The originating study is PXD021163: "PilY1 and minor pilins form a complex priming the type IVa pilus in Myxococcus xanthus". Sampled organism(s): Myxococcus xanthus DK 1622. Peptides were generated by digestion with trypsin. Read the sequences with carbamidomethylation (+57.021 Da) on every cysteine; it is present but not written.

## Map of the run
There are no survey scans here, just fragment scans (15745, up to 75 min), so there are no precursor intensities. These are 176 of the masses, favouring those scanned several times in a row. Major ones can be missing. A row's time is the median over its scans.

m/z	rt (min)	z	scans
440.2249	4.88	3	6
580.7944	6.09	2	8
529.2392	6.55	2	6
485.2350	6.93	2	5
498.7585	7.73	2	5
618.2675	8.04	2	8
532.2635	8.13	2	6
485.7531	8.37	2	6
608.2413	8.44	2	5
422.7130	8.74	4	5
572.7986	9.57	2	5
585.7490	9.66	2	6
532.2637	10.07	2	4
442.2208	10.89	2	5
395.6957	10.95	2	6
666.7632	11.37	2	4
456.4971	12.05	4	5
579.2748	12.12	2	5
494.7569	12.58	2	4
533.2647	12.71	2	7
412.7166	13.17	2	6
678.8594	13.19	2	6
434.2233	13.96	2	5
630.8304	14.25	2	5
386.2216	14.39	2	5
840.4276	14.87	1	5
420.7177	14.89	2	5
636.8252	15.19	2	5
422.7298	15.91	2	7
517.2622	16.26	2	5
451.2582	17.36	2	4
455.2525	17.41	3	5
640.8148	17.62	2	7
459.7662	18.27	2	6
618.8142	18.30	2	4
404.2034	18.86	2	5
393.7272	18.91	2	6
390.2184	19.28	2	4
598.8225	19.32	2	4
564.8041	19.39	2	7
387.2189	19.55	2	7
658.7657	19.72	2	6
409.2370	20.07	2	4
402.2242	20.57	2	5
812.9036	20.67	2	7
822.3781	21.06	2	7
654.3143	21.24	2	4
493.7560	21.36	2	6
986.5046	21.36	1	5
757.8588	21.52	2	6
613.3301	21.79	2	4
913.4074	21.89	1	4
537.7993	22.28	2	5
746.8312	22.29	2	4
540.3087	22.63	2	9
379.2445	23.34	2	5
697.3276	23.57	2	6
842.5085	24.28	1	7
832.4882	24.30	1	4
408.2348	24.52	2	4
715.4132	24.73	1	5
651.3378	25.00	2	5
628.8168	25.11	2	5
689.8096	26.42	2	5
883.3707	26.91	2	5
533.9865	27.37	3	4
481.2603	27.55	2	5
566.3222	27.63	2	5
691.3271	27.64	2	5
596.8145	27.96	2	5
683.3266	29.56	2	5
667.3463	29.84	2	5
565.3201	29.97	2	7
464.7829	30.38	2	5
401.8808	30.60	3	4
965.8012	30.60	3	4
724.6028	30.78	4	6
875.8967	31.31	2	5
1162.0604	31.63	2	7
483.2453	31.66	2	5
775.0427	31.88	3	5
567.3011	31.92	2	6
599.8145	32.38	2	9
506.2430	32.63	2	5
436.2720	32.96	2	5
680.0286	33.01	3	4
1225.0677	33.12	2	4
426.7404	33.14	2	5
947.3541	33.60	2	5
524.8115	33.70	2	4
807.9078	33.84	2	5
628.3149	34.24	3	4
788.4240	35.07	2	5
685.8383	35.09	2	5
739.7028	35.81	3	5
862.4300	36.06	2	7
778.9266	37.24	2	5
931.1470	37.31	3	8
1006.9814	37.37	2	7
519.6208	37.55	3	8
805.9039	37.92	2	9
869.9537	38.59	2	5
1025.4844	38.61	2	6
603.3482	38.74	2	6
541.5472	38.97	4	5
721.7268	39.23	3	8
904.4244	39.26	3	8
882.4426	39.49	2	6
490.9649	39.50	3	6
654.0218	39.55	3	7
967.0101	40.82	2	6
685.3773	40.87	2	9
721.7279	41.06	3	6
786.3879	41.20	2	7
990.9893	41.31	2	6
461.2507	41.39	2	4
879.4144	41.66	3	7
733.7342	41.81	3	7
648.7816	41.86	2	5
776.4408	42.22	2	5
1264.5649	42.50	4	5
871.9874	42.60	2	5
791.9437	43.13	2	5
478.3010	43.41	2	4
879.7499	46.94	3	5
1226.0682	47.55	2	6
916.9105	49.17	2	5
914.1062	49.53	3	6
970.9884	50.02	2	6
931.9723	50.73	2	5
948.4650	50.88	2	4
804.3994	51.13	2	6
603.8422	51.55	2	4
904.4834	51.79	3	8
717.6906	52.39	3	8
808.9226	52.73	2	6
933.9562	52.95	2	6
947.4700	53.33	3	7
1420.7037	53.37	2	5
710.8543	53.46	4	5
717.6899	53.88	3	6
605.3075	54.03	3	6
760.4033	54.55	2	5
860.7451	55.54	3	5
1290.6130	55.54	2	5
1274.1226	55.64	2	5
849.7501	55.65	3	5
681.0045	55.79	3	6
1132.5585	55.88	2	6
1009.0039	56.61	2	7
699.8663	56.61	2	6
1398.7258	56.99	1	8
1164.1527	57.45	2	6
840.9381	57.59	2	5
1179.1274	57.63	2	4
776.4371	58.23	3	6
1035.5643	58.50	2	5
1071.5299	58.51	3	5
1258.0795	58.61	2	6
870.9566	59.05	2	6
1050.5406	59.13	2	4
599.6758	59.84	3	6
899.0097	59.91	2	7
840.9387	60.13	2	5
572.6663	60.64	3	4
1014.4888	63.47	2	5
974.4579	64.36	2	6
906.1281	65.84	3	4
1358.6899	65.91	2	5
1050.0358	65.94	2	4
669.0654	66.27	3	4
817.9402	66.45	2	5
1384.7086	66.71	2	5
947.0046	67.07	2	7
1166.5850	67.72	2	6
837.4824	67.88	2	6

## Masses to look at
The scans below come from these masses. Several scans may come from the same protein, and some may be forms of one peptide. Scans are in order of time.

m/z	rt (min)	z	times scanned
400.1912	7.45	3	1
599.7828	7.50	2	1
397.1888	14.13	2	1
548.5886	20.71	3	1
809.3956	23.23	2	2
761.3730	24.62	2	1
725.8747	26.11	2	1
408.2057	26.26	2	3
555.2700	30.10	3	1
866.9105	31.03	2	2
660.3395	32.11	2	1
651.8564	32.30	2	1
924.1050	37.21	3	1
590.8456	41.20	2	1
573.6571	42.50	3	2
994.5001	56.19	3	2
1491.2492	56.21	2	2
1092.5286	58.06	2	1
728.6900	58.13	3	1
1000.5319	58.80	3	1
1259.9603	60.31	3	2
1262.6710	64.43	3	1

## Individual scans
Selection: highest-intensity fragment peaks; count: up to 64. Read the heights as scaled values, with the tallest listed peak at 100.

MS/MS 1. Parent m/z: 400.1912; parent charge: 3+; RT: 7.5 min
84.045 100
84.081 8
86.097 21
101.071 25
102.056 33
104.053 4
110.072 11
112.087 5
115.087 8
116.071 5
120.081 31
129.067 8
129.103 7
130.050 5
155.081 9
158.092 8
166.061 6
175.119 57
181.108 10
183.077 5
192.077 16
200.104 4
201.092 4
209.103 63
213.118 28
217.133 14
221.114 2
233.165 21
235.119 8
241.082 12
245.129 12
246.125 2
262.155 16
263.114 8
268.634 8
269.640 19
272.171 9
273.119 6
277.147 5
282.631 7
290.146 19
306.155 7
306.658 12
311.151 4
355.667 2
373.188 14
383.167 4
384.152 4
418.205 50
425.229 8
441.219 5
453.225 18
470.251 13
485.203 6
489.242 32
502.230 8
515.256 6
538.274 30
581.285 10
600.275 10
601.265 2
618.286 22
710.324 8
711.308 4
What it could be: {"AHPFQEAQDR": 0.99}
Source protein: Peptidase, M36 (Fungalysin) family (MXAN_3564, Q1D6G9)
Peak annotations: Imm-E-H2O 84.045 | Imm-Q 101.071 | Imm-E 102.056 | Imm-H 110.072 | Imm-R-NH3 112.087 | Imm-F 120.081 | y(1)-NH3+ 158.092 | y(1)+ 175.119 | a(2)+ 181.108 | int AQ 200.104 | y(3)-NH3++ 201.092 | b(2)+ 209.103 | int PF-CO 217.133 | int HP 235.119 | int PF 245.129 | y(2)-NH3+ 273.119 | b(5)-NH3++ 282.631 | y(2)+ 290.146 | b(3)+ 306.155 | b(6)++ 355.667 | int PFQ 373.188 | y(3)+ 418.205 | a(4)+ 425.229 | b(4)+ 453.225 | y(4)+ 489.242 | int PFQE 502.230 | b(5)+ 581.285 | y(5)-H2O+ 600.275 | y(5)+ 618.286 | b(6)+ 710.324

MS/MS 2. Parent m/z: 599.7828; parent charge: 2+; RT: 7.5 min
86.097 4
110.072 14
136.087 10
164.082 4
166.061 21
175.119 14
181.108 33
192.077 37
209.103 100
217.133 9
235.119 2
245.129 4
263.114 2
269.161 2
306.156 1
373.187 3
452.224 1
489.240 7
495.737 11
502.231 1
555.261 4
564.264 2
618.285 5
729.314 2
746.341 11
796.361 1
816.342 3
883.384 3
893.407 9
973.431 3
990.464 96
The same neutral mass as scan 1, at another charge and at about the same time. Recurring here: that scan's b(2)+, b(3)+, y(1)+, y(4)+ and y(5)+.
What it could be: {"AHPFQEAQDR": 0.99}
Source protein: Peptidase, M36 (Fungalysin) family (MXAN_3564, Q1D6G9)
Peak annotations: Imm-H 110.072 | y(1)+ 175.119 | a(2)+ 181.108 | b(2)+ 209.103 | int PF-CO 217.133 | int HP 235.119 | int PF 245.129 | b(3)+ 306.156 | int PFQ 373.187 | y(4)+ 489.240 | y(8)++ 495.737 | int PFQE 502.231 | y(9)-H2O++ 555.261 | y(9)++ 564.264 | y(5)+ 618.285 | y(6)-NH3+ 729.314 | y(6)+ 746.341 | y(7)+ 893.407 | y(8)-NH3+ 973.431 | y(8)+ 990.464

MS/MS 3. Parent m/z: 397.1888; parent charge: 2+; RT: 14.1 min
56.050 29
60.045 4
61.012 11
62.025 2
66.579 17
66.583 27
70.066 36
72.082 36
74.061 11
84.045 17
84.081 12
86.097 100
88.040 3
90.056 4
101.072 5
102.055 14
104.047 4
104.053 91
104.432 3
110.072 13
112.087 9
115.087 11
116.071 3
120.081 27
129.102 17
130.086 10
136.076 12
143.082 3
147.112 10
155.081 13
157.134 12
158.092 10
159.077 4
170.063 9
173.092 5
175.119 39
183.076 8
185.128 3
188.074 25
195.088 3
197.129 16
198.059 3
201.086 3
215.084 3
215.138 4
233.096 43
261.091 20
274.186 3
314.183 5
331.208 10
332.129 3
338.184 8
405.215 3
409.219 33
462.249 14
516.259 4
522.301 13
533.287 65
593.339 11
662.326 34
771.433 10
What it could be: {"MEAMGVR": 0.99}
Source protein: Phosphonate-binding protein (MXAN_5978, Q1CZR0)
Peak annotations: Imm-V 72.082 | Imm-E-H2O 84.045 | Imm-E 102.055 | Imm-M 104.053 | Imm-R-NH3 112.087 | y(1)-NH3+ 158.092 | y(1)+ 175.119 | a(2)+ 233.096 | b(2)+ 261.091 | y(2)+ 274.186 | y(3)-NH3+ 314.183 | y(3)+ 331.208 | b(3)+ 332.129 | y(4)+ 462.249 | y(5)-NH3+ 516.259 | y(5)+ 533.287 | y(6)+ 662.326

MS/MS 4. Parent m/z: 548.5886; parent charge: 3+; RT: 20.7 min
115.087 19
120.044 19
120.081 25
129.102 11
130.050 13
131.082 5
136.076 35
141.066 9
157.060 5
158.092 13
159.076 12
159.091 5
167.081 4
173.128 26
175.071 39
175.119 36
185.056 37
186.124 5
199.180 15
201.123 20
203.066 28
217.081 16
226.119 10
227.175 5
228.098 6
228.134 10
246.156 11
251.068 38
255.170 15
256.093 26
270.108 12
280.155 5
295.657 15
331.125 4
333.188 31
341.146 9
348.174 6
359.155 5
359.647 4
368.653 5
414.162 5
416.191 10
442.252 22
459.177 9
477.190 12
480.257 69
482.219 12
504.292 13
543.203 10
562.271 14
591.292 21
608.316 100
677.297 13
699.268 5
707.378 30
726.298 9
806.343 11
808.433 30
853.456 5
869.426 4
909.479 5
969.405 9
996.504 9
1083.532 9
What it could be: {"DSAGTESSTTVQFSAR": 0.99}
Source protein: Peptidase, M36 (Fungalysin) family (MXAN_3564, Q1D6G9)
Peak annotations: Imm-F 120.081 | int SA-CO 131.082 | int SA-H2O 141.066 | y(1)-NH3+ 158.092 | int SA 159.076 | int TV-CO 173.128 | a(2)+ 175.071 | y(1)+ 175.119 | b(2)-H2O+ 185.056 | int TV 201.123 | b(2)+ 203.066 | int ES 217.081 | int VQ 228.134 | y(2)+ 246.156 | b(3)-H2O+ 256.093 | y(5)-H2O++ 295.657 | b(4)+ 331.125 | y(3)+ 333.188 | int AGTE 359.155 | b(5)-H2O+ 414.162 | y(4)+ 480.257 | b(6)-H2O+ 543.203 | y(5)-NH3+ 591.292 | y(5)+ 608.316 | y(6)+ 707.378 | y(7)+ 808.433 | y(8)+ 909.479 | y(9)+ 996.504

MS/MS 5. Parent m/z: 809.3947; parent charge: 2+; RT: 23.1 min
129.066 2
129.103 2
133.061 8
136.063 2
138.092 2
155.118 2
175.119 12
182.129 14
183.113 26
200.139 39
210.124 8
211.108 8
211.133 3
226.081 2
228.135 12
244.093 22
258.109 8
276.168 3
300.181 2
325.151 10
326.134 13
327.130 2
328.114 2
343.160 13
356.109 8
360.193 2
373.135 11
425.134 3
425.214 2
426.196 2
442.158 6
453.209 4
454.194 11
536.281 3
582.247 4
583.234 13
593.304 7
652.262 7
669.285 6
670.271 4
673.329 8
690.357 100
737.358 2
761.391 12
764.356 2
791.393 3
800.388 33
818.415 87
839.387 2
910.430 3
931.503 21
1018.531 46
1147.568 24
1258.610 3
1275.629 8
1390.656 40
What it could be: {"QVDQESIGAPGPYTR": 0.99}
Source protein: Uncharacterized protein (MXAN_0735, Q1DEC2)
Peak annotations: int GA 129.066 | y(1)+ 175.119 | a(2)+ 200.139 | b(2)-H2O+ 210.124 | b(2)-NH3+ 211.108 | b(2)+ 228.135 | int DQ 244.093 | int QE 258.109 | y(2)+ 276.168 | b(3)-H2O+ 325.151 | b(3)-NH3+ 326.134 | b(3)+ 343.160 | int DQE 373.135 | b(4)-H2O+ 453.209 | b(4)-NH3+ 454.194 | y(4)+ 536.281 | b(5)-H2O+ 582.247 | b(5)-NH3+ 583.234 | y(5)+ 593.304 | b(6)-H2O+ 669.285 | b(6)-NH3+ 670.271 | y(6)-NH3+ 673.329 | y(6)+ 690.357 | y(7)+ 761.391 | b(7)+ 800.388 | y(8)+ 818.415 | b(8)-H2O+ 839.387 | b(9)-H2O+ 910.430 | y(9)+ 931.503 | y(10)+ 1018.531 | y(11)+ 1147.568 | y(12)-NH3+ 1258.610 | y(12)+ 1275.629 | y(13)+ 1390.656

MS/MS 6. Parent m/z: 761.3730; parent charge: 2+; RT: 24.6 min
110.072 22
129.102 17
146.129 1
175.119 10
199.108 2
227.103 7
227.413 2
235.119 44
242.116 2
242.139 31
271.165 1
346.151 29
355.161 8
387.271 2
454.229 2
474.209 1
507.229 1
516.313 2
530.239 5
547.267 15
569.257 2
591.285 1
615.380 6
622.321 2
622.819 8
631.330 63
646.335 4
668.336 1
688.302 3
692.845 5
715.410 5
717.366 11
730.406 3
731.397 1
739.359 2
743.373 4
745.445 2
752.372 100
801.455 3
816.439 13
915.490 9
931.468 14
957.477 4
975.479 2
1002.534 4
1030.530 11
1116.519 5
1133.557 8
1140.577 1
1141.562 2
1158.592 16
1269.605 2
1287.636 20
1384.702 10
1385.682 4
What it could be: {"HPEQVDVAVPMGSR": 0.90}
Source protein: Phospholipase/carboxylesterase family protein (MXAN_5251, Q1D1S0)
Peak annotations: Imm-H 110.072 | y(1)+ 175.119 | int PE-CO 199.108 | int PE 227.103 | b(2)+ 235.119 | b(3)-H2O+ 346.151 | int PEQ 355.161 | int PEQV 454.229 | b(4)-H2O+ 474.209 | y(5)-NH3+ 530.239 | y(5)+ 547.267 | int PEQVD 569.257 | b(5)+ 591.285 | y(6)+ 646.335 | b(6)-H2O+ 688.302 | y(13)++ 692.845 | y(7)+ 717.366 | precursor-H2O++ 752.372 | y(8)+ 816.439 | y(9)+ 931.468 | b(9)-H2O+ 957.477 | b(9)+ 975.479 | y(10)+ 1030.530 | y(11)-H2O+ 1140.577 | y(11)-NH3+ 1141.562 | y(11)+ 1158.592 | y(12)-H2O+ 1269.605 | y(12)+ 1287.636 | y(13)+ 1384.702

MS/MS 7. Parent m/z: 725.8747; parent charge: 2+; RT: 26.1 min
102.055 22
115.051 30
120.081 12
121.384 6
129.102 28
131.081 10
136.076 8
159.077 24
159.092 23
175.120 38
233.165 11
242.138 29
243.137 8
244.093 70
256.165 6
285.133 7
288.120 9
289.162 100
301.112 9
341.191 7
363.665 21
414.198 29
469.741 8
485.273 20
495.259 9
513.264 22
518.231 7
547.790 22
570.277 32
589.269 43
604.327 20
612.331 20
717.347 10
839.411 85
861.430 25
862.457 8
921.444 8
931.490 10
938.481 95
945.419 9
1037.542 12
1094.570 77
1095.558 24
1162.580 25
What it could be: {"GGELGVVLHANDNR": 0.99}
Source protein: Uncharacterized protein (MXAN_0735, Q1DEC2)
Peak annotations: Imm-E 102.055 | b(2)+ 115.051 | y(1)+ 175.120 | b(3)+ 244.093 | int GVV 256.165 | y(2)+ 289.162 | int AND 301.112 | b(5)+ 414.198 | y(8)++ 469.741 | a(6)+ 485.273 | b(6)-H2O+ 495.259 | b(6)+ 513.264 | y(4)+ 518.231 | y(10)++ 547.790 | y(5)+ 589.269 | y(11)++ 604.327 | b(7)+ 612.331 | precursor-NH3++ 717.347 | y(7)+ 839.411 | y(8)-NH3+ 921.444 | y(8)+ 938.481 | y(9)+ 1037.542 | y(10)+ 1094.570 | b(12)+ 1162.580

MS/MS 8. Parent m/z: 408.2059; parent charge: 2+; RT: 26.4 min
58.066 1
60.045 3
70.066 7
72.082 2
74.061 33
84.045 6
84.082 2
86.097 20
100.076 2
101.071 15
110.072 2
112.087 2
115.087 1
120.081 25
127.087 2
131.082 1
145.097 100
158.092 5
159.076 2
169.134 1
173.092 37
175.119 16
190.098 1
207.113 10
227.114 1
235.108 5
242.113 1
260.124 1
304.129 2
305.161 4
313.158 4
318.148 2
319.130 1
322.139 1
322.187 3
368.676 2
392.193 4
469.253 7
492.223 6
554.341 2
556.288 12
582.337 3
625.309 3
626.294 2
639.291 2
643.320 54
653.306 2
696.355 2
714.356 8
What it could be: {"TASFSFR": 0.99}
Source protein: Peptidase, M36 (Fungalysin) family (MXAN_3564, Q1D6G9)
Peak annotations: Imm-S 60.045 | a(1)+ 74.061 | Imm-R-NH3 112.087 | Imm-F 120.081 | int AS-CO 131.082 | a(2)+ 145.097 | y(1)-NH3+ 158.092 | int AS 159.076 | b(2)+ 173.092 | y(1)+ 175.119 | int SF-CO 207.113 | int SF 235.108 | b(3)-H2O+ 242.113 | b(3)+ 260.124 | int SFS-H2O 304.129 | y(2)-NH3+ 305.161 | y(5)-H2O++ 313.158 | int SFS 322.139 | y(2)+ 322.187 | y(3)-NH3+ 392.193 | y(4)+ 556.288 | y(5)-H2O+ 625.309 | y(5)-NH3+ 626.294 | y(5)+ 643.320 | y(6)+ 714.356

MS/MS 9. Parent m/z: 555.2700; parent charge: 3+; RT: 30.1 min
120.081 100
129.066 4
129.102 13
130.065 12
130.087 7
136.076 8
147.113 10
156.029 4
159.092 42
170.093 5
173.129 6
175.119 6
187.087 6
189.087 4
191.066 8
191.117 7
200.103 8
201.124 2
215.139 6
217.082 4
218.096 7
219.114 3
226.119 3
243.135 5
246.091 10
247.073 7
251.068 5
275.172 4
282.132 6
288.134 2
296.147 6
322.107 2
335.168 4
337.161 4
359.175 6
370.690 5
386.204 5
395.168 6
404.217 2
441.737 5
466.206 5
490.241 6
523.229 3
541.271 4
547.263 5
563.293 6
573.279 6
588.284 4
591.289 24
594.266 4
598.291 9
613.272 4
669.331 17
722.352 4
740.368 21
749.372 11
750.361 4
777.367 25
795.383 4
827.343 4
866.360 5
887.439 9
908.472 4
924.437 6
What it could be: {"REGFTWFAAGHEQK": 0.99}
Source protein: Phospholipase/carboxylesterase family protein (MXAN_5251, Q1D1S0)
Peak annotations: Imm-F 120.081 | int AG 129.066 | y(1)-H2O+ 129.102 | y(1)-NH3+ 130.087 | y(1)+ 147.113 | Imm-W 159.092 | int FA-CO 191.117 | int AAG 200.103 | int FA 219.114 | y(2)+ 275.172 | int TW 288.134 | b(5)++ 296.147 | y(6)++ 335.168 | int AAGH 337.161 | y(7)++ 370.690 | y(3)-H2O+ 386.204 | int HEQ 395.168 | y(3)+ 404.217 | b(4)+ 490.241 | y(4)+ 541.271 | a(5)+ 563.293 | b(5)-H2O+ 573.279 | b(5)+ 591.289 | y(5)+ 598.291 | y(6)+ 669.331 | y(7)-H2O+ 722.352 | y(7)+ 740.368 | a(6)+ 749.372 | b(6)+ 777.367 | y(8)+ 887.439 | b(7)+ 924.437

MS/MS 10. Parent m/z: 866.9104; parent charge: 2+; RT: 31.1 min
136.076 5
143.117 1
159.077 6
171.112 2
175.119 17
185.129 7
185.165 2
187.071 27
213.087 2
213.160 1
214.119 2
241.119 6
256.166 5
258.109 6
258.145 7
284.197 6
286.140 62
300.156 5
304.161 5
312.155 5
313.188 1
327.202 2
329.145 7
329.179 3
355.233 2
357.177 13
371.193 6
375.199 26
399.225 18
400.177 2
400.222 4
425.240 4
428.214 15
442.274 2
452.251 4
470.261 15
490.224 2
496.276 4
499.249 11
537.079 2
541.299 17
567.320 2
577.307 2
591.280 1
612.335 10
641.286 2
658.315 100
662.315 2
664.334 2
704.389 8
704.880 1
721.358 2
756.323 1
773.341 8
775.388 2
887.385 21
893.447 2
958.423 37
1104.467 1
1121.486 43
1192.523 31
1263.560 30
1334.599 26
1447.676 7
What it could be: {"DAVIAAAYANDPADAER": 0.99}
Source protein: Peptidase, M36 (Fungalysin) family (MXAN_3564, Q1D6G9)
Peak annotations: Imm-Y 136.076 | int AV-CO 143.117 | a(2)+ 159.077 | int AV 171.112 | y(1)+ 175.119 | int IA 185.129 | int VI-CO 185.165 | b(2)+ 187.071 | int DP 213.087 | int VI 213.160 | int AAA 214.119 | int IAA 256.166 | int ADA 258.109 | a(3)+ 258.145 | int AVI 284.197 | b(3)+ 286.140 | y(2)+ 304.161 | int IAAA 327.202 | int AVIA 355.233 | y(3)+ 375.199 | b(4)+ 399.225 | b(5)-H2O+ 452.251 | b(5)+ 470.261 | y(4)+ 490.224 | b(6)+ 541.299 | b(7)+ 612.335 | y(6)-NH3+ 641.286 | y(6)+ 658.315 | y(7)-NH3+ 756.323 | y(7)+ 773.341 | y(8)+ 887.385 | y(9)+ 958.423 | y(10)-NH3+ 1104.467 | y(10)+ 1121.486 | y(11)+ 1192.523 | y(12)+ 1263.560 | y(13)+ 1334.599 | y(14)+ 1447.676

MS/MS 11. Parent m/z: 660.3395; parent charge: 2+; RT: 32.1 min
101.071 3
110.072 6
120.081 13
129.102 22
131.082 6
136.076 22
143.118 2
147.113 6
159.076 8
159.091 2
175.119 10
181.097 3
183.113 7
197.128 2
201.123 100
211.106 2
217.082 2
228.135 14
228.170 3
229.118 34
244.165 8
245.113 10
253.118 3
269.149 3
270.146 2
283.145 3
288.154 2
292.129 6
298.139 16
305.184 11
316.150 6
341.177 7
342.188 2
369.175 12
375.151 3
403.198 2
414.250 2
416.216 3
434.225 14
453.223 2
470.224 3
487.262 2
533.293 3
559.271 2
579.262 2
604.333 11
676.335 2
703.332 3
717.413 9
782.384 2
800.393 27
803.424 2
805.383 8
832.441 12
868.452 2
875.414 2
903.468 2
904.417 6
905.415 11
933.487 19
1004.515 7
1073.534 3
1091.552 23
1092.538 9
What it could be: {"DLSATDLAVESAK": 0.99}
Source protein: Beta-ketothiolase (bktB, Q1D003)
Peak annotations: y(1)-H2O+ 129.102 | int SA-CO 131.082 | y(1)+ 147.113 | int SA 159.076 | a(2)+ 201.123 | b(2)-H2O+ 211.106 | int TD 217.082 | b(2)+ 229.118 | a(3)+ 288.154 | b(3)-H2O+ 298.139 | y(3)+ 305.184 | b(3)+ 316.150 | b(4)-H2O+ 369.175 | int SATD 375.151 | y(4)-H2O+ 416.216 | y(4)+ 434.225 | b(5)-H2O+ 470.224 | y(5)+ 533.293 | y(6)+ 604.333 | y(7)+ 717.413 | y(8)+ 832.441 | y(9)+ 933.487 | y(10)+ 1004.515 | y(11)-H2O+ 1073.534 | y(11)+ 1091.552

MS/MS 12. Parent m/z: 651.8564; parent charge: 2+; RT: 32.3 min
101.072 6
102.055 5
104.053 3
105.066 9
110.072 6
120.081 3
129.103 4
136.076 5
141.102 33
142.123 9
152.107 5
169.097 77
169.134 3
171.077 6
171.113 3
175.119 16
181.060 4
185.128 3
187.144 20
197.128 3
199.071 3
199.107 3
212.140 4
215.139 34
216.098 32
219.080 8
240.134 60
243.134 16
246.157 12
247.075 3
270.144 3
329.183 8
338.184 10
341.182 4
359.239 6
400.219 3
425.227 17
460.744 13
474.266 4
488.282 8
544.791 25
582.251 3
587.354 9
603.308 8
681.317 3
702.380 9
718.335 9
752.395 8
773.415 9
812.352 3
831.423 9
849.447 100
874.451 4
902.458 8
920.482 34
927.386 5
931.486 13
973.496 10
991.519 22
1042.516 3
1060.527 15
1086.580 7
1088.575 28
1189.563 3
What it could be: {"LTPAAPTYLEAR": 0.99}
Source protein: Peptidase, M36 (Fungalysin) family (MXAN_3564, Q1D6G9)
Peak annotations: Imm-E 102.055 | Imm-Y 136.076 | int PA-CO 141.102 | int PA 169.097 | int TP-CO 171.113 | y(1)+ 175.119 | a(2)+ 187.144 | b(2)-H2O+ 197.128 | int TP 199.107 | b(2)+ 215.139 | int PAA 240.134 | y(2)+ 246.157 | int TPA 270.144 | int TPAA 341.182 | y(7)++ 425.227 | y(8)++ 460.744 | y(4)+ 488.282 | y(10)++ 544.791 | y(6)+ 752.395 | y(7)+ 849.447 | y(8)+ 920.482 | y(9)+ 991.519 | y(10)+ 1088.575
Apparently also in the isolation window: LEEGTADLDALR (2+), giving b(2)+ 243.134 | y(3)+ 359.239 | y(4)+ 474.266 | y(5)+ 587.354 | y(6)+ 702.380 | y(7)+ 773.415 | y(9)+ 931.486 | y(10)+ 1060.527 | y(11)+ 1189.563

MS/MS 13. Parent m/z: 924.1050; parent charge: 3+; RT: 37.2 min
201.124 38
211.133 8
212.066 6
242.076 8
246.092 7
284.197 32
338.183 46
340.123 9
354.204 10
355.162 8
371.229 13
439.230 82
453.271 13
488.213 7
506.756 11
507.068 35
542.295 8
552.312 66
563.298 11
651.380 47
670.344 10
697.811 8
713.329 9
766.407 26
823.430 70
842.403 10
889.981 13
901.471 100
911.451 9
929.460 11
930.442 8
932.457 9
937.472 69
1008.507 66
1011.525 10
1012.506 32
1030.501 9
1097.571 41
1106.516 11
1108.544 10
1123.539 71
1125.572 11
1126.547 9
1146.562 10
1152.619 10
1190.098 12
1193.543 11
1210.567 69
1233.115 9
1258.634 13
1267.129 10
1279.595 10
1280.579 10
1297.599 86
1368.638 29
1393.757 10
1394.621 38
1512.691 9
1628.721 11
What it could be: {"AVLSGNQTSATLDGSASSDANGDVLTYR": 0.99}
Source protein: Peptidase, M36 (Fungalysin) family (MXAN_3564, Q1D6G9)
Peak annotations: int LS 201.124 | b(3)+ 284.197 | y(2)+ 338.183 | b(4)+ 371.229 | y(3)+ 439.230 | b(6)+ 542.295 | y(4)+ 552.312 | y(5)+ 651.380 | b(7)+ 670.344 | y(6)+ 766.407 | y(7)+ 823.430 | a(10)+ 901.471 | b(10)-H2O+ 911.451 | b(10)+ 929.460 | y(8)+ 937.472 | y(9)+ 1008.507 | b(11)-H2O+ 1012.506 | y(10)-NH3+ 1106.516 | y(10)+ 1123.539 | y(11)-NH3+ 1193.543 | y(11)+ 1210.567 | b(13)+ 1258.634 | y(12)-H2O+ 1279.595 | y(12)-NH3+ 1280.579 | y(12)+ 1297.599 | y(13)+ 1368.638 | y(15)+ 1512.691

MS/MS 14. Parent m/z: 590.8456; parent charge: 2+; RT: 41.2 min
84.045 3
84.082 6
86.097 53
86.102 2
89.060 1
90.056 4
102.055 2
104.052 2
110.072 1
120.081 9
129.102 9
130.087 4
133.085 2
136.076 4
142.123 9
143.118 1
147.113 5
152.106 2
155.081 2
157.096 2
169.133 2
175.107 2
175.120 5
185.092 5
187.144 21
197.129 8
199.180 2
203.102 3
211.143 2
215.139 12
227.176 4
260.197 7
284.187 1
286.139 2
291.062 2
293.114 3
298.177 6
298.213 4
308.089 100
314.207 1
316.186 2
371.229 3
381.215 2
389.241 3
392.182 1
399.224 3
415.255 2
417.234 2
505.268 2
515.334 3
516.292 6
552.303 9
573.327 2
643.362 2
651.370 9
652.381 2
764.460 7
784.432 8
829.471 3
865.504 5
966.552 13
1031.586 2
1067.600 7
What it could be: {"ITTTLVYELK": 0.99}
Source protein: Beta-ketothiolase (bktB, Q1D003)
Peak annotations: Imm-E-H2O 84.045 | Imm-K-NH3 84.082 | Imm-L/I 86.097 | Imm-E 102.055 | y(1)-H2O+ 129.102 | y(1)-NH3+ 130.087 | Imm-Y 136.076 | y(1)+ 147.113 | int TT-CO 175.107 | int TT-H2O 185.092 | a(2)+ 187.144 | b(2)-H2O+ 197.129 | int TT 203.102 | b(2)+ 215.139 | y(2)+ 260.197 | int YE 293.114 | b(3)-H2O+ 298.177 | int TLV 314.207 | b(3)+ 316.186 | y(3)-H2O+ 371.229 | y(3)+ 389.241 | int VYE 392.182 | b(4)-H2O+ 399.224 | int TTLV 415.255 | b(4)+ 417.234 | int LVYE 505.268 | y(4)+ 552.303 | y(5)+ 651.370 | y(6)+ 764.460 | y(7)+ 865.504 | y(8)+ 966.552 | y(9)+ 1067.600

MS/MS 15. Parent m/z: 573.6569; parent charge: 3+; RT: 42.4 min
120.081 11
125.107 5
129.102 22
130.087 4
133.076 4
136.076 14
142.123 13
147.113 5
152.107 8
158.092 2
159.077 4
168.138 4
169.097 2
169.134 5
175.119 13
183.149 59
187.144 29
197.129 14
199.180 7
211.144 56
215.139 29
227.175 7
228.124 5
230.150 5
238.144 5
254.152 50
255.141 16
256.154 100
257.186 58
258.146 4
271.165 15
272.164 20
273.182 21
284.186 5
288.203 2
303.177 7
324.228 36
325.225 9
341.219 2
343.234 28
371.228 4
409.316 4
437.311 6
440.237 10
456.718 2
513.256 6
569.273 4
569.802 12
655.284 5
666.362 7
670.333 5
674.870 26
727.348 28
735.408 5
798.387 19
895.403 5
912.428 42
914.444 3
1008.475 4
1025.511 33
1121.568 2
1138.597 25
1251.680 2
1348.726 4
What it could be: {"LTGVPILLNAGTEHQR": 0.99}
Source protein: Uncharacterized protein (MXAN_0735, Q1DEC2)
Peak annotations: y(1)-NH3+ 158.092 | int TG 159.077 | y(1)+ 175.119 | int PI-CO 183.149 | a(2)+ 187.144 | b(2)-H2O+ 197.129 | int IL-CO 199.180 | int PI 211.144 | b(2)+ 215.139 | int IL 227.175 | b(3)-H2O+ 254.152 | int TGV 258.146 | b(3)+ 272.164 | y(2)+ 303.177 | int PIL 324.228 | int LLN 341.219 | a(4)+ 343.234 | b(4)+ 371.228 | int PILL 437.311 | y(3)+ 440.237 | y(8)++ 456.718 | y(9)++ 513.256 | y(4)+ 569.273 | y(10)++ 569.802 | y(12)-NH3++ 666.362 | y(5)+ 670.333 | y(12)++ 674.870 | y(6)+ 727.348 | y(7)+ 798.387 | y(8)-NH3+ 895.403 | y(8)+ 912.428 | y(9)+ 1025.511 | y(10)-NH3+ 1121.568 | y(10)+ 1138.597 | y(11)+ 1251.680 | y(12)+ 1348.726

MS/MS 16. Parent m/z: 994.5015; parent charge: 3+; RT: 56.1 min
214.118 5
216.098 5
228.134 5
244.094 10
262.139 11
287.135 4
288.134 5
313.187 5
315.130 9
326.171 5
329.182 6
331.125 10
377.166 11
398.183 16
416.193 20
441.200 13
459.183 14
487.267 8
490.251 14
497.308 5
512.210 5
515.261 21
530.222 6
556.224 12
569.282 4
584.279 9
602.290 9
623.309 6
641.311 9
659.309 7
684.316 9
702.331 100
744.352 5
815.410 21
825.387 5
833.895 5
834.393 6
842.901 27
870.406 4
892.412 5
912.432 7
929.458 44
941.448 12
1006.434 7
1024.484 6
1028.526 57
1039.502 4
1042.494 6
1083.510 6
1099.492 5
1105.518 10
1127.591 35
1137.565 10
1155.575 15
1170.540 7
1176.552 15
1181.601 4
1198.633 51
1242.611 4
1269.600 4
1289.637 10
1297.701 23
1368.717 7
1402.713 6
What it could be: {"WTQVSGPNATISGADQAVAVVNLPDLDDK": 0.99}
Source protein: Peptidase, M36 (Fungalysin) family (MXAN_3564, Q1D6G9)
Peak annotations: int VN 214.118 | int SGA 216.098 | int QV 228.134 | int DQ 244.094 | y(2)+ 262.139 | int NAT 287.135 | b(2)+ 288.134 | int VVN 313.187 | int ADQ 315.130 | int LPD 326.171 | int TQV 329.182 | int SGAD 331.125 | y(3)+ 377.166 | b(3)-H2O+ 398.183 | b(3)+ 416.193 | int PDLD 441.200 | a(4)+ 487.267 | y(4)+ 490.251 | b(4)+ 515.261 | int PDLDD 556.224 | b(5)-H2O+ 584.279 | b(5)+ 602.290 | b(6)+ 659.309 | y(6)-H2O+ 684.316 | y(6)+ 702.331 | y(7)+ 815.410 | b(8)+ 870.406 | y(8)-NH3+ 912.432 | y(8)+ 929.458 | b(9)+ 941.448 | b(10)-H2O+ 1024.484 | y(9)+ 1028.526 | b(10)+ 1042.494 | y(10)+ 1127.591 | b(11)-H2O+ 1137.565 | b(11)+ 1155.575 | y(11)-NH3+ 1181.601 | y(11)+ 1198.633 | b(12)+ 1242.611 | y(12)+ 1297.701

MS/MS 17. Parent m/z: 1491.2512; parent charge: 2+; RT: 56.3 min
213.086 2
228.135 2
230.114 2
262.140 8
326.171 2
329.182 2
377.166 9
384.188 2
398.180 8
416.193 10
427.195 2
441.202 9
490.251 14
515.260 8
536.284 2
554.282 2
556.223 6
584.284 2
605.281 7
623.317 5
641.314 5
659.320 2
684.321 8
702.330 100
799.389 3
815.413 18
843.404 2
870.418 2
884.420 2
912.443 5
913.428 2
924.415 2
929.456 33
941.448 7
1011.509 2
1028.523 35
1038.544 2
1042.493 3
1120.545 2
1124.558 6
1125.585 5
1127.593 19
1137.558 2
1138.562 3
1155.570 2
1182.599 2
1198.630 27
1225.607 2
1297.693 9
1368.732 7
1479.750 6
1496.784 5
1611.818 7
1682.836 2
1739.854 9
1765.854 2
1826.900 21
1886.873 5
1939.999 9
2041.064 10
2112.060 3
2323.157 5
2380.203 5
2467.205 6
The same neutral mass as scan 16, at another charge and at about the same time. Shared peaks include scan 16's y(4)+, y(6)+, y(7)+, y(8)+, y(9)+, y(10)+, y(11)+ and y(12)+.
What it could be: {"WTQVSGPNATISGADQAVAVVNLPDLDDK": 0.99}
Source protein: Peptidase, M36 (Fungalysin) family (MXAN_3564, Q1D6G9)
Peak annotations: int PD 213.086 | int QV 228.135 | int TQ 230.114 | y(2)+ 262.140 | int LPD 326.171 | int TQV 329.182 | y(3)+ 377.166 | int PNAT 384.188 | b(3)-H2O+ 398.180 | b(3)+ 416.193 | y(4)+ 490.251 | b(4)+ 515.260 | int PDLDD 556.223 | b(5)-H2O+ 584.284 | y(5)+ 605.281 | b(6)-H2O+ 641.314 | b(6)+ 659.320 | y(6)-H2O+ 684.321 | y(6)+ 702.330 | y(7)+ 815.413 | b(8)+ 870.418 | y(8)-NH3+ 912.443 | b(9)-NH3+ 924.415 | y(8)+ 929.456 | b(9)+ 941.448 | y(9)-NH3+ 1011.509 | y(9)+ 1028.523 | b(10)+ 1042.493 | y(10)+ 1127.593 | b(11)-H2O+ 1137.558 | b(11)-NH3+ 1138.562 | b(11)+ 1155.570 | y(11)+ 1198.630 | y(12)+ 1297.693 | y(13)+ 1368.732 | y(14)-NH3+ 1479.750 | y(14)+ 1496.784 | y(15)+ 1611.818 | y(16)+ 1682.836 | y(17)+ 1739.854 | b(18)-H2O+ 1765.854 | y(18)+ 1826.900 | y(19)+ 1939.999 | y(20)+ 2041.064 | y(21)+ 2112.060 | y(23)+ 2323.157 | y(24)+ 2380.203 | y(25)+ 2467.205

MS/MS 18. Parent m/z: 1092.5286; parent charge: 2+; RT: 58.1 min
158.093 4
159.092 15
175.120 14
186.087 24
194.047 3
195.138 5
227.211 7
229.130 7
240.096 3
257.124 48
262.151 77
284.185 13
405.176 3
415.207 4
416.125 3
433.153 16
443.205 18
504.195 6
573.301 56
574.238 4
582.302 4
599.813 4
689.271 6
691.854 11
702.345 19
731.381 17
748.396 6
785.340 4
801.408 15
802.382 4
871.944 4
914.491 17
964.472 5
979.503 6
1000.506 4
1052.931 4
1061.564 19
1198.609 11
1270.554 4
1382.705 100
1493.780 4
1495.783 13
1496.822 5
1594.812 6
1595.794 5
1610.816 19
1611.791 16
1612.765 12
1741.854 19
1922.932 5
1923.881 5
What it could be: {"NAAWMDLPSHFIVEPVDSR": 0.99}
Source protein: Uncharacterized protein (MXAN_0735, Q1DEC2)
Peak annotations: a(2)+ 158.093 | Imm-W 159.092 | y(1)+ 175.120 | b(2)+ 186.087 | a(3)+ 229.130 | b(3)-NH3+ 240.096 | b(3)+ 257.124 | y(2)+ 262.151 | a(4)+ 415.207 | int WMD 433.153 | b(4)+ 443.205 | y(5)+ 573.301 | b(5)+ 574.238 | int PSHFI 582.302 | y(10)++ 599.813 | b(6)+ 689.271 | y(12)++ 691.854 | y(6)+ 702.345 | y(13)++ 748.396 | b(7)-NH3+ 785.340 | y(7)+ 801.408 | y(8)+ 914.491 | y(16)++ 964.472 | y(9)+ 1061.564 | y(10)+ 1198.609 | b(11)+ 1270.554 | y(12)+ 1382.705 | y(13)+ 1495.783 | y(14)+ 1610.816 | y(15)+ 1741.854 | b(17)+ 1922.932

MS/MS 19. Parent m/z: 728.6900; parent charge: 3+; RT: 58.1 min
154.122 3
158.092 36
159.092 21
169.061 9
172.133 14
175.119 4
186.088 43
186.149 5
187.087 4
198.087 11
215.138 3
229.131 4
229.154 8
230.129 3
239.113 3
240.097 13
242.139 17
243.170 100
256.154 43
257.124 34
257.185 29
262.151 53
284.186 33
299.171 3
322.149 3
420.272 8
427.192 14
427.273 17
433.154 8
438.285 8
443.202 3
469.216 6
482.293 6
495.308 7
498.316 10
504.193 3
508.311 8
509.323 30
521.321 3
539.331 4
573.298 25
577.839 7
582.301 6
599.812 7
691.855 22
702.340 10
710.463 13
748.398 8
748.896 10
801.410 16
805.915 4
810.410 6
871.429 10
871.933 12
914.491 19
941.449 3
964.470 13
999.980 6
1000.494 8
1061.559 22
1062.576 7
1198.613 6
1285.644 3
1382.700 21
Same neutral mass as scan 18, at another charge and at about the same time. The peaks in common include that scan's y(8)+, y(9)+, y(10)+, y(10)++, y(12)+, y(12)++, y(13)++ and y(16)++.
What it could be: {"NAAWMDLPSHFIVEPVDSR": 0.99}
Source protein: Uncharacterized protein (MXAN_0735, Q1DEC2)
Peak annotations: a(2)+ 158.092 | Imm-W 159.092 | b(2)-NH3+ 169.061 | y(1)+ 175.119 | b(2)+ 186.088 | a(3)+ 229.131 | b(3)-H2O+ 239.113 | b(3)-NH3+ 240.097 | b(3)+ 257.124 | y(2)+ 262.151 | int PSH 322.149 | int WMD 433.154 | b(4)+ 443.202 | int PSHF 469.216 | int AWMD 504.193 | y(5)+ 573.298 | int PSHFI 582.301 | y(10)++ 599.812 | y(12)++ 691.855 | y(6)+ 702.340 | y(13)++ 748.398 | y(13)++ isotope 748.896 | y(7)+ 801.410 | y(14)++ 805.915 | y(15)++ 871.429 | y(15)++ isotope 871.933 | y(8)+ 914.491 | y(16)++ 964.470 | y(17)++ 999.980 | y(9)+ 1061.559 | y(10)+ 1198.613 | y(11)+ 1285.644 | y(12)+ 1382.700

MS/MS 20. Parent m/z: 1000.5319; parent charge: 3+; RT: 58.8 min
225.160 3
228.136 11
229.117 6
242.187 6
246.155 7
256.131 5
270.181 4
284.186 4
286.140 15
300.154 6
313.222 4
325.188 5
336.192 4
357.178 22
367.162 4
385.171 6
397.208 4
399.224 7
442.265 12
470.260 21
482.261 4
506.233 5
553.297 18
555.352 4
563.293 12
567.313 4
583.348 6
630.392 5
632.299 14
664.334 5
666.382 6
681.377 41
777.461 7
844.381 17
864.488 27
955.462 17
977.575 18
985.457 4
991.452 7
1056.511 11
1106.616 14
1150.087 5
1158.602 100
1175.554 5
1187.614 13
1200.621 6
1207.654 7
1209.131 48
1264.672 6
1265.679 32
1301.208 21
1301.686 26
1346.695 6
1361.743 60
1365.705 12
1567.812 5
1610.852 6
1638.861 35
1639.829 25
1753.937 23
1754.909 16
What it could be: {"IGVEALTPPRPDGTYAPGTEISFQLTLR": 0.99}
Source protein: Uncharacterized protein (MXAN_0735, Q1DEC2)
Peak annotations: int VE 229.117 | a(3)+ 242.187 | int PGT 256.131 | b(3)+ 270.181 | int GVE 286.140 | int VEA 300.154 | int GVEA 357.178 | int PGTE 385.171 | b(4)+ 399.224 | a(5)+ 442.265 | b(5)+ 470.260 | a(6)+ 555.352 | int PPRPD 563.293 | b(6)+ 583.348 | y(5)+ 630.392 | b(7)-H2O+ 666.382 | y(12)++ 681.377 | y(6)+ 777.461 | y(7)+ 864.488 | y(8)+ 977.575 | y(9)+ 1106.616 | y(21)-NH3++ 1150.087 | y(21)++ 1158.602 | y(22)-NH3++ 1200.621 | y(10)+ 1207.654 | y(22)++ 1209.131 | y(11)+ 1264.672 | y(23)++ 1265.679 | y(24)++ 1301.208 | y(12)+ 1361.743 | y(25)++ 1365.705 | b(15)+ 1567.812 | a(16)+ 1610.852 | b(16)+ 1638.861 | y(16)+ 1753.937

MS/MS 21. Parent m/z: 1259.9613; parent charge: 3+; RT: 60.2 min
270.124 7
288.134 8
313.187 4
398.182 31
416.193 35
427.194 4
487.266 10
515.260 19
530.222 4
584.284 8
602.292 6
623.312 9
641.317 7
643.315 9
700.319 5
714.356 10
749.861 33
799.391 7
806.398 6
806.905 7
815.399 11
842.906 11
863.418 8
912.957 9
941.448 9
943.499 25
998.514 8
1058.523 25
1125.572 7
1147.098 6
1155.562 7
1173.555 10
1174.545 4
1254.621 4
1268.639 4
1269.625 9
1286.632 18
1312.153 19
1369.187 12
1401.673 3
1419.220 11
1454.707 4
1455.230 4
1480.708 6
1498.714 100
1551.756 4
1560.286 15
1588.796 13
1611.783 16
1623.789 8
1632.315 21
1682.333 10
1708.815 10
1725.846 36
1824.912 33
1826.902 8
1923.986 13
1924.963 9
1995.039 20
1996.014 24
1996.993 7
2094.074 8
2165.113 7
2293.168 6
Relative to scan 17, the neutral mass is about 796.37 Da heavier. The peaks in common include that scan's b(3)+, b(4)+, b(9)+ and b(11)+. Moved by the same mass: scan 17's y(2)+ to 1058.523 (y(9)+ here), y(3)+ to 1173.555 (y(10)+ here), y(4)+ to 1286.632 (y(11)+ here), y(5)+ to 1401.673 (y(12)+ here), y(6)+ to 1498.714 (y(13)+ here).
What it could be: {"WTQVSGPNATISGADQAVAVVNLPDLDDKTASFSFR": 0.99}
Source protein: Peptidase, M36 (Fungalysin) family (MXAN_3564, Q1D6G9)
Peak annotations: b(2)-H2O+ 270.124 | b(2)+ 288.134 | int VVN 313.187 | b(3)-H2O+ 398.182 | b(3)+ 416.193 | a(4)+ 487.266 | b(4)+ 515.260 | b(5)-H2O+ 584.284 | b(5)+ 602.292 | y(5)+ 643.315 | y(6)+ 714.356 | y(13)++ 749.861 | y(14)++ 806.398 | y(14)++ isotope 806.905 | y(7)+ 815.399 | y(15)++ 863.418 | y(16)++ 912.957 | b(9)+ 941.448 | y(8)+ 943.499 | y(9)+ 1058.523 | y(21)++ 1147.098 | b(11)+ 1155.562 | y(10)+ 1173.555 | y(24)++ 1268.639 | y(11)-NH3+ 1269.625 | y(11)+ 1286.632 | y(25)++ 1312.153 | y(12)+ 1401.673 | y(27)++ 1419.220 | y(13)-H2O+ 1480.708 | y(13)+ 1498.714 | y(30)-NH3++ 1551.756 | y(30)++ 1560.286 | y(31)++ 1588.796 | y(14)+ 1611.783 | y(32)-NH3++ 1623.789 | y(32)++ 1632.315 | y(15)-NH3+ 1708.815 | y(15)+ 1725.846 | y(16)+ 1824.912 | y(17)+ 1923.986 | y(18)+ 1995.039 | y(19)+ 2094.074 | y(20)+ 2165.113 | y(21)+ 2293.168

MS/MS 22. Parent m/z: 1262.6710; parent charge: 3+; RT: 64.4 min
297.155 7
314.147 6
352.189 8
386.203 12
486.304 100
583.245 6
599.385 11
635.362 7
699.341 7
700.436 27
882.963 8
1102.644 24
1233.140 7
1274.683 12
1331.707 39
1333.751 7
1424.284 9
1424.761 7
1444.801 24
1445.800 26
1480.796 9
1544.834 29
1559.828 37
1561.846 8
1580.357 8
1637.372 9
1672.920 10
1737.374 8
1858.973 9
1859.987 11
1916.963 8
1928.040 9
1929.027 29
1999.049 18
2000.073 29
What it could be: {"VTNAQNAGAIGVIIHDNVAGPTIDLGGDSTTITIPTLR": 0.90}
Source protein: Peptidase, M36 (Fungalysin) family (MXAN_3564, Q1D6G9)
Peak annotations: b(3)-H2O+ 297.155 | int NAQ 314.147 | b(4)+ 386.203 | y(4)+ 486.304 | y(5)+ 599.385 | b(7)+ 699.341 | y(6)+ 700.436 | y(10)+ 1102.644 | y(12)+ 1274.683 | y(13)+ 1331.707 | y(14)+ 1444.801 | y(14)+ isotope 1445.800 | y(15)+ 1559.828 | y(16)+ 1672.920 | b(19)+ 1858.973 | b(19)+ isotope 1859.987 | y(19)+ 1928.040 | y(20)+ 1999.049

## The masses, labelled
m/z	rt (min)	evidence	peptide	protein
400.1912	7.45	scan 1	AHPFQEAQDR	Peptidase, M36 (Fungalysin) family (Q1D6G9)
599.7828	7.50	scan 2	AHPFQEAQDR	Peptidase, M36 (Fungalysin) family (Q1D6G9)
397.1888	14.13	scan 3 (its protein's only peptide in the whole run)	MEAMGVR	Phosphonate-binding protein (Q1CZR0) (rests on one peptide)
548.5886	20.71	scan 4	DSAGTESSTTVQFSAR	Peptidase, M36 (Fungalysin) family (Q1D6G9)
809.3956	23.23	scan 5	QVDQESIGAPGPYTR	Uncharacterized protein (Q1DEC2)
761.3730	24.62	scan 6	HPEQVDVAVPMGSR	Phospholipase/carboxylesterase family protein (Q1D1S0)
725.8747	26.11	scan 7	GGELGVVLHANDNR	Uncharacterized protein (Q1DEC2)
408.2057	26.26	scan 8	TASFSFR	Peptidase, M36 (Fungalysin) family (Q1D6G9)
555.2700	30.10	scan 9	REGFTWFAAGHEQK	Phospholipase/carboxylesterase family protein (Q1D1S0)
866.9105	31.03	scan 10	DAVIAAAYANDPADAER	Peptidase, M36 (Fungalysin) family (Q1D6G9)
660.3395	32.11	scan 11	DLSATDLAVESAK	bktB
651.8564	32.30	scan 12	LTPAAPTYLEAR	Peptidase, M36 (Fungalysin) family (Q1D6G9)
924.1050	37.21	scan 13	AVLSGNQTSATLDGSASSDANGDVLTYR	Peptidase, M36 (Fungalysin) family (Q1D6G9)
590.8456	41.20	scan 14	ITTTLVYELK	bktB
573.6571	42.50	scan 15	LTGVPILLNAGTEHQR	Uncharacterized protein (Q1DEC2)
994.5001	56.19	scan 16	WTQVSGPNATISGADQAVAVVNLPDLDDK	Peptidase, M36 (Fungalysin) family (Q1D6G9)
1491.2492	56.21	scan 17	WTQVSGPNATISGADQAVAVVNLPDLDDK	Peptidase, M36 (Fungalysin) family (Q1D6G9)
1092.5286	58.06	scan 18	NAAWMDLPSHFIVEPVDSR	Uncharacterized protein (Q1DEC2)
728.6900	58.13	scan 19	NAAWMDLPSHFIVEPVDSR	Uncharacterized protein (Q1DEC2)
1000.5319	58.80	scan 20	IGVEALTPPRPDGTYAPGTEISFQLTLR	Uncharacterized protein (Q1DEC2)
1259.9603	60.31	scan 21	WTQVSGPNATISGADQAVAVVNLPDLDDKTASFSFR	Peptidase, M36 (Fungalysin) family (Q1D6G9)
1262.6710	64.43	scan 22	VTNAQNAGAIGVIIHDNVAGPTIDLGGDSTTITIPTLR	Peptidase, M36 (Fungalysin) family (Q1D6G9)

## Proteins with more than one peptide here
- Scans 1, 2, 4, 8, 10, 12, 13, 16, 17, 21 and 22: 9 peptides of Peptidase, M36 (Fungalysin) family (MXAN_3564, Q1D6G9). These scans cover residues 570-607, 783-792, 803-831, 1663-1726 and 1731-1746 of its 1780 residues.
- Scans 5, 7, 15, 18, 19 and 20: 5 peptides of Uncharacterized protein (MXAN_0735, Q1DEC2). These scans cover residues 156-170, 176-194, 197-212, 304-331 and 515-528 of its 631 residues.
- Scans 6 and 9: 2 peptides of Phospholipase/carboxylesterase family protein (MXAN_5251, Q1D1S0). These scans cover residues 89-102 and 154-167 of its 246 residues.
- Scans 11 and 14: 2 peptides of Beta-ketothiolase (bktB, Q1D003). These scans cover residues 29-41 and 363-372 of its 398 residues.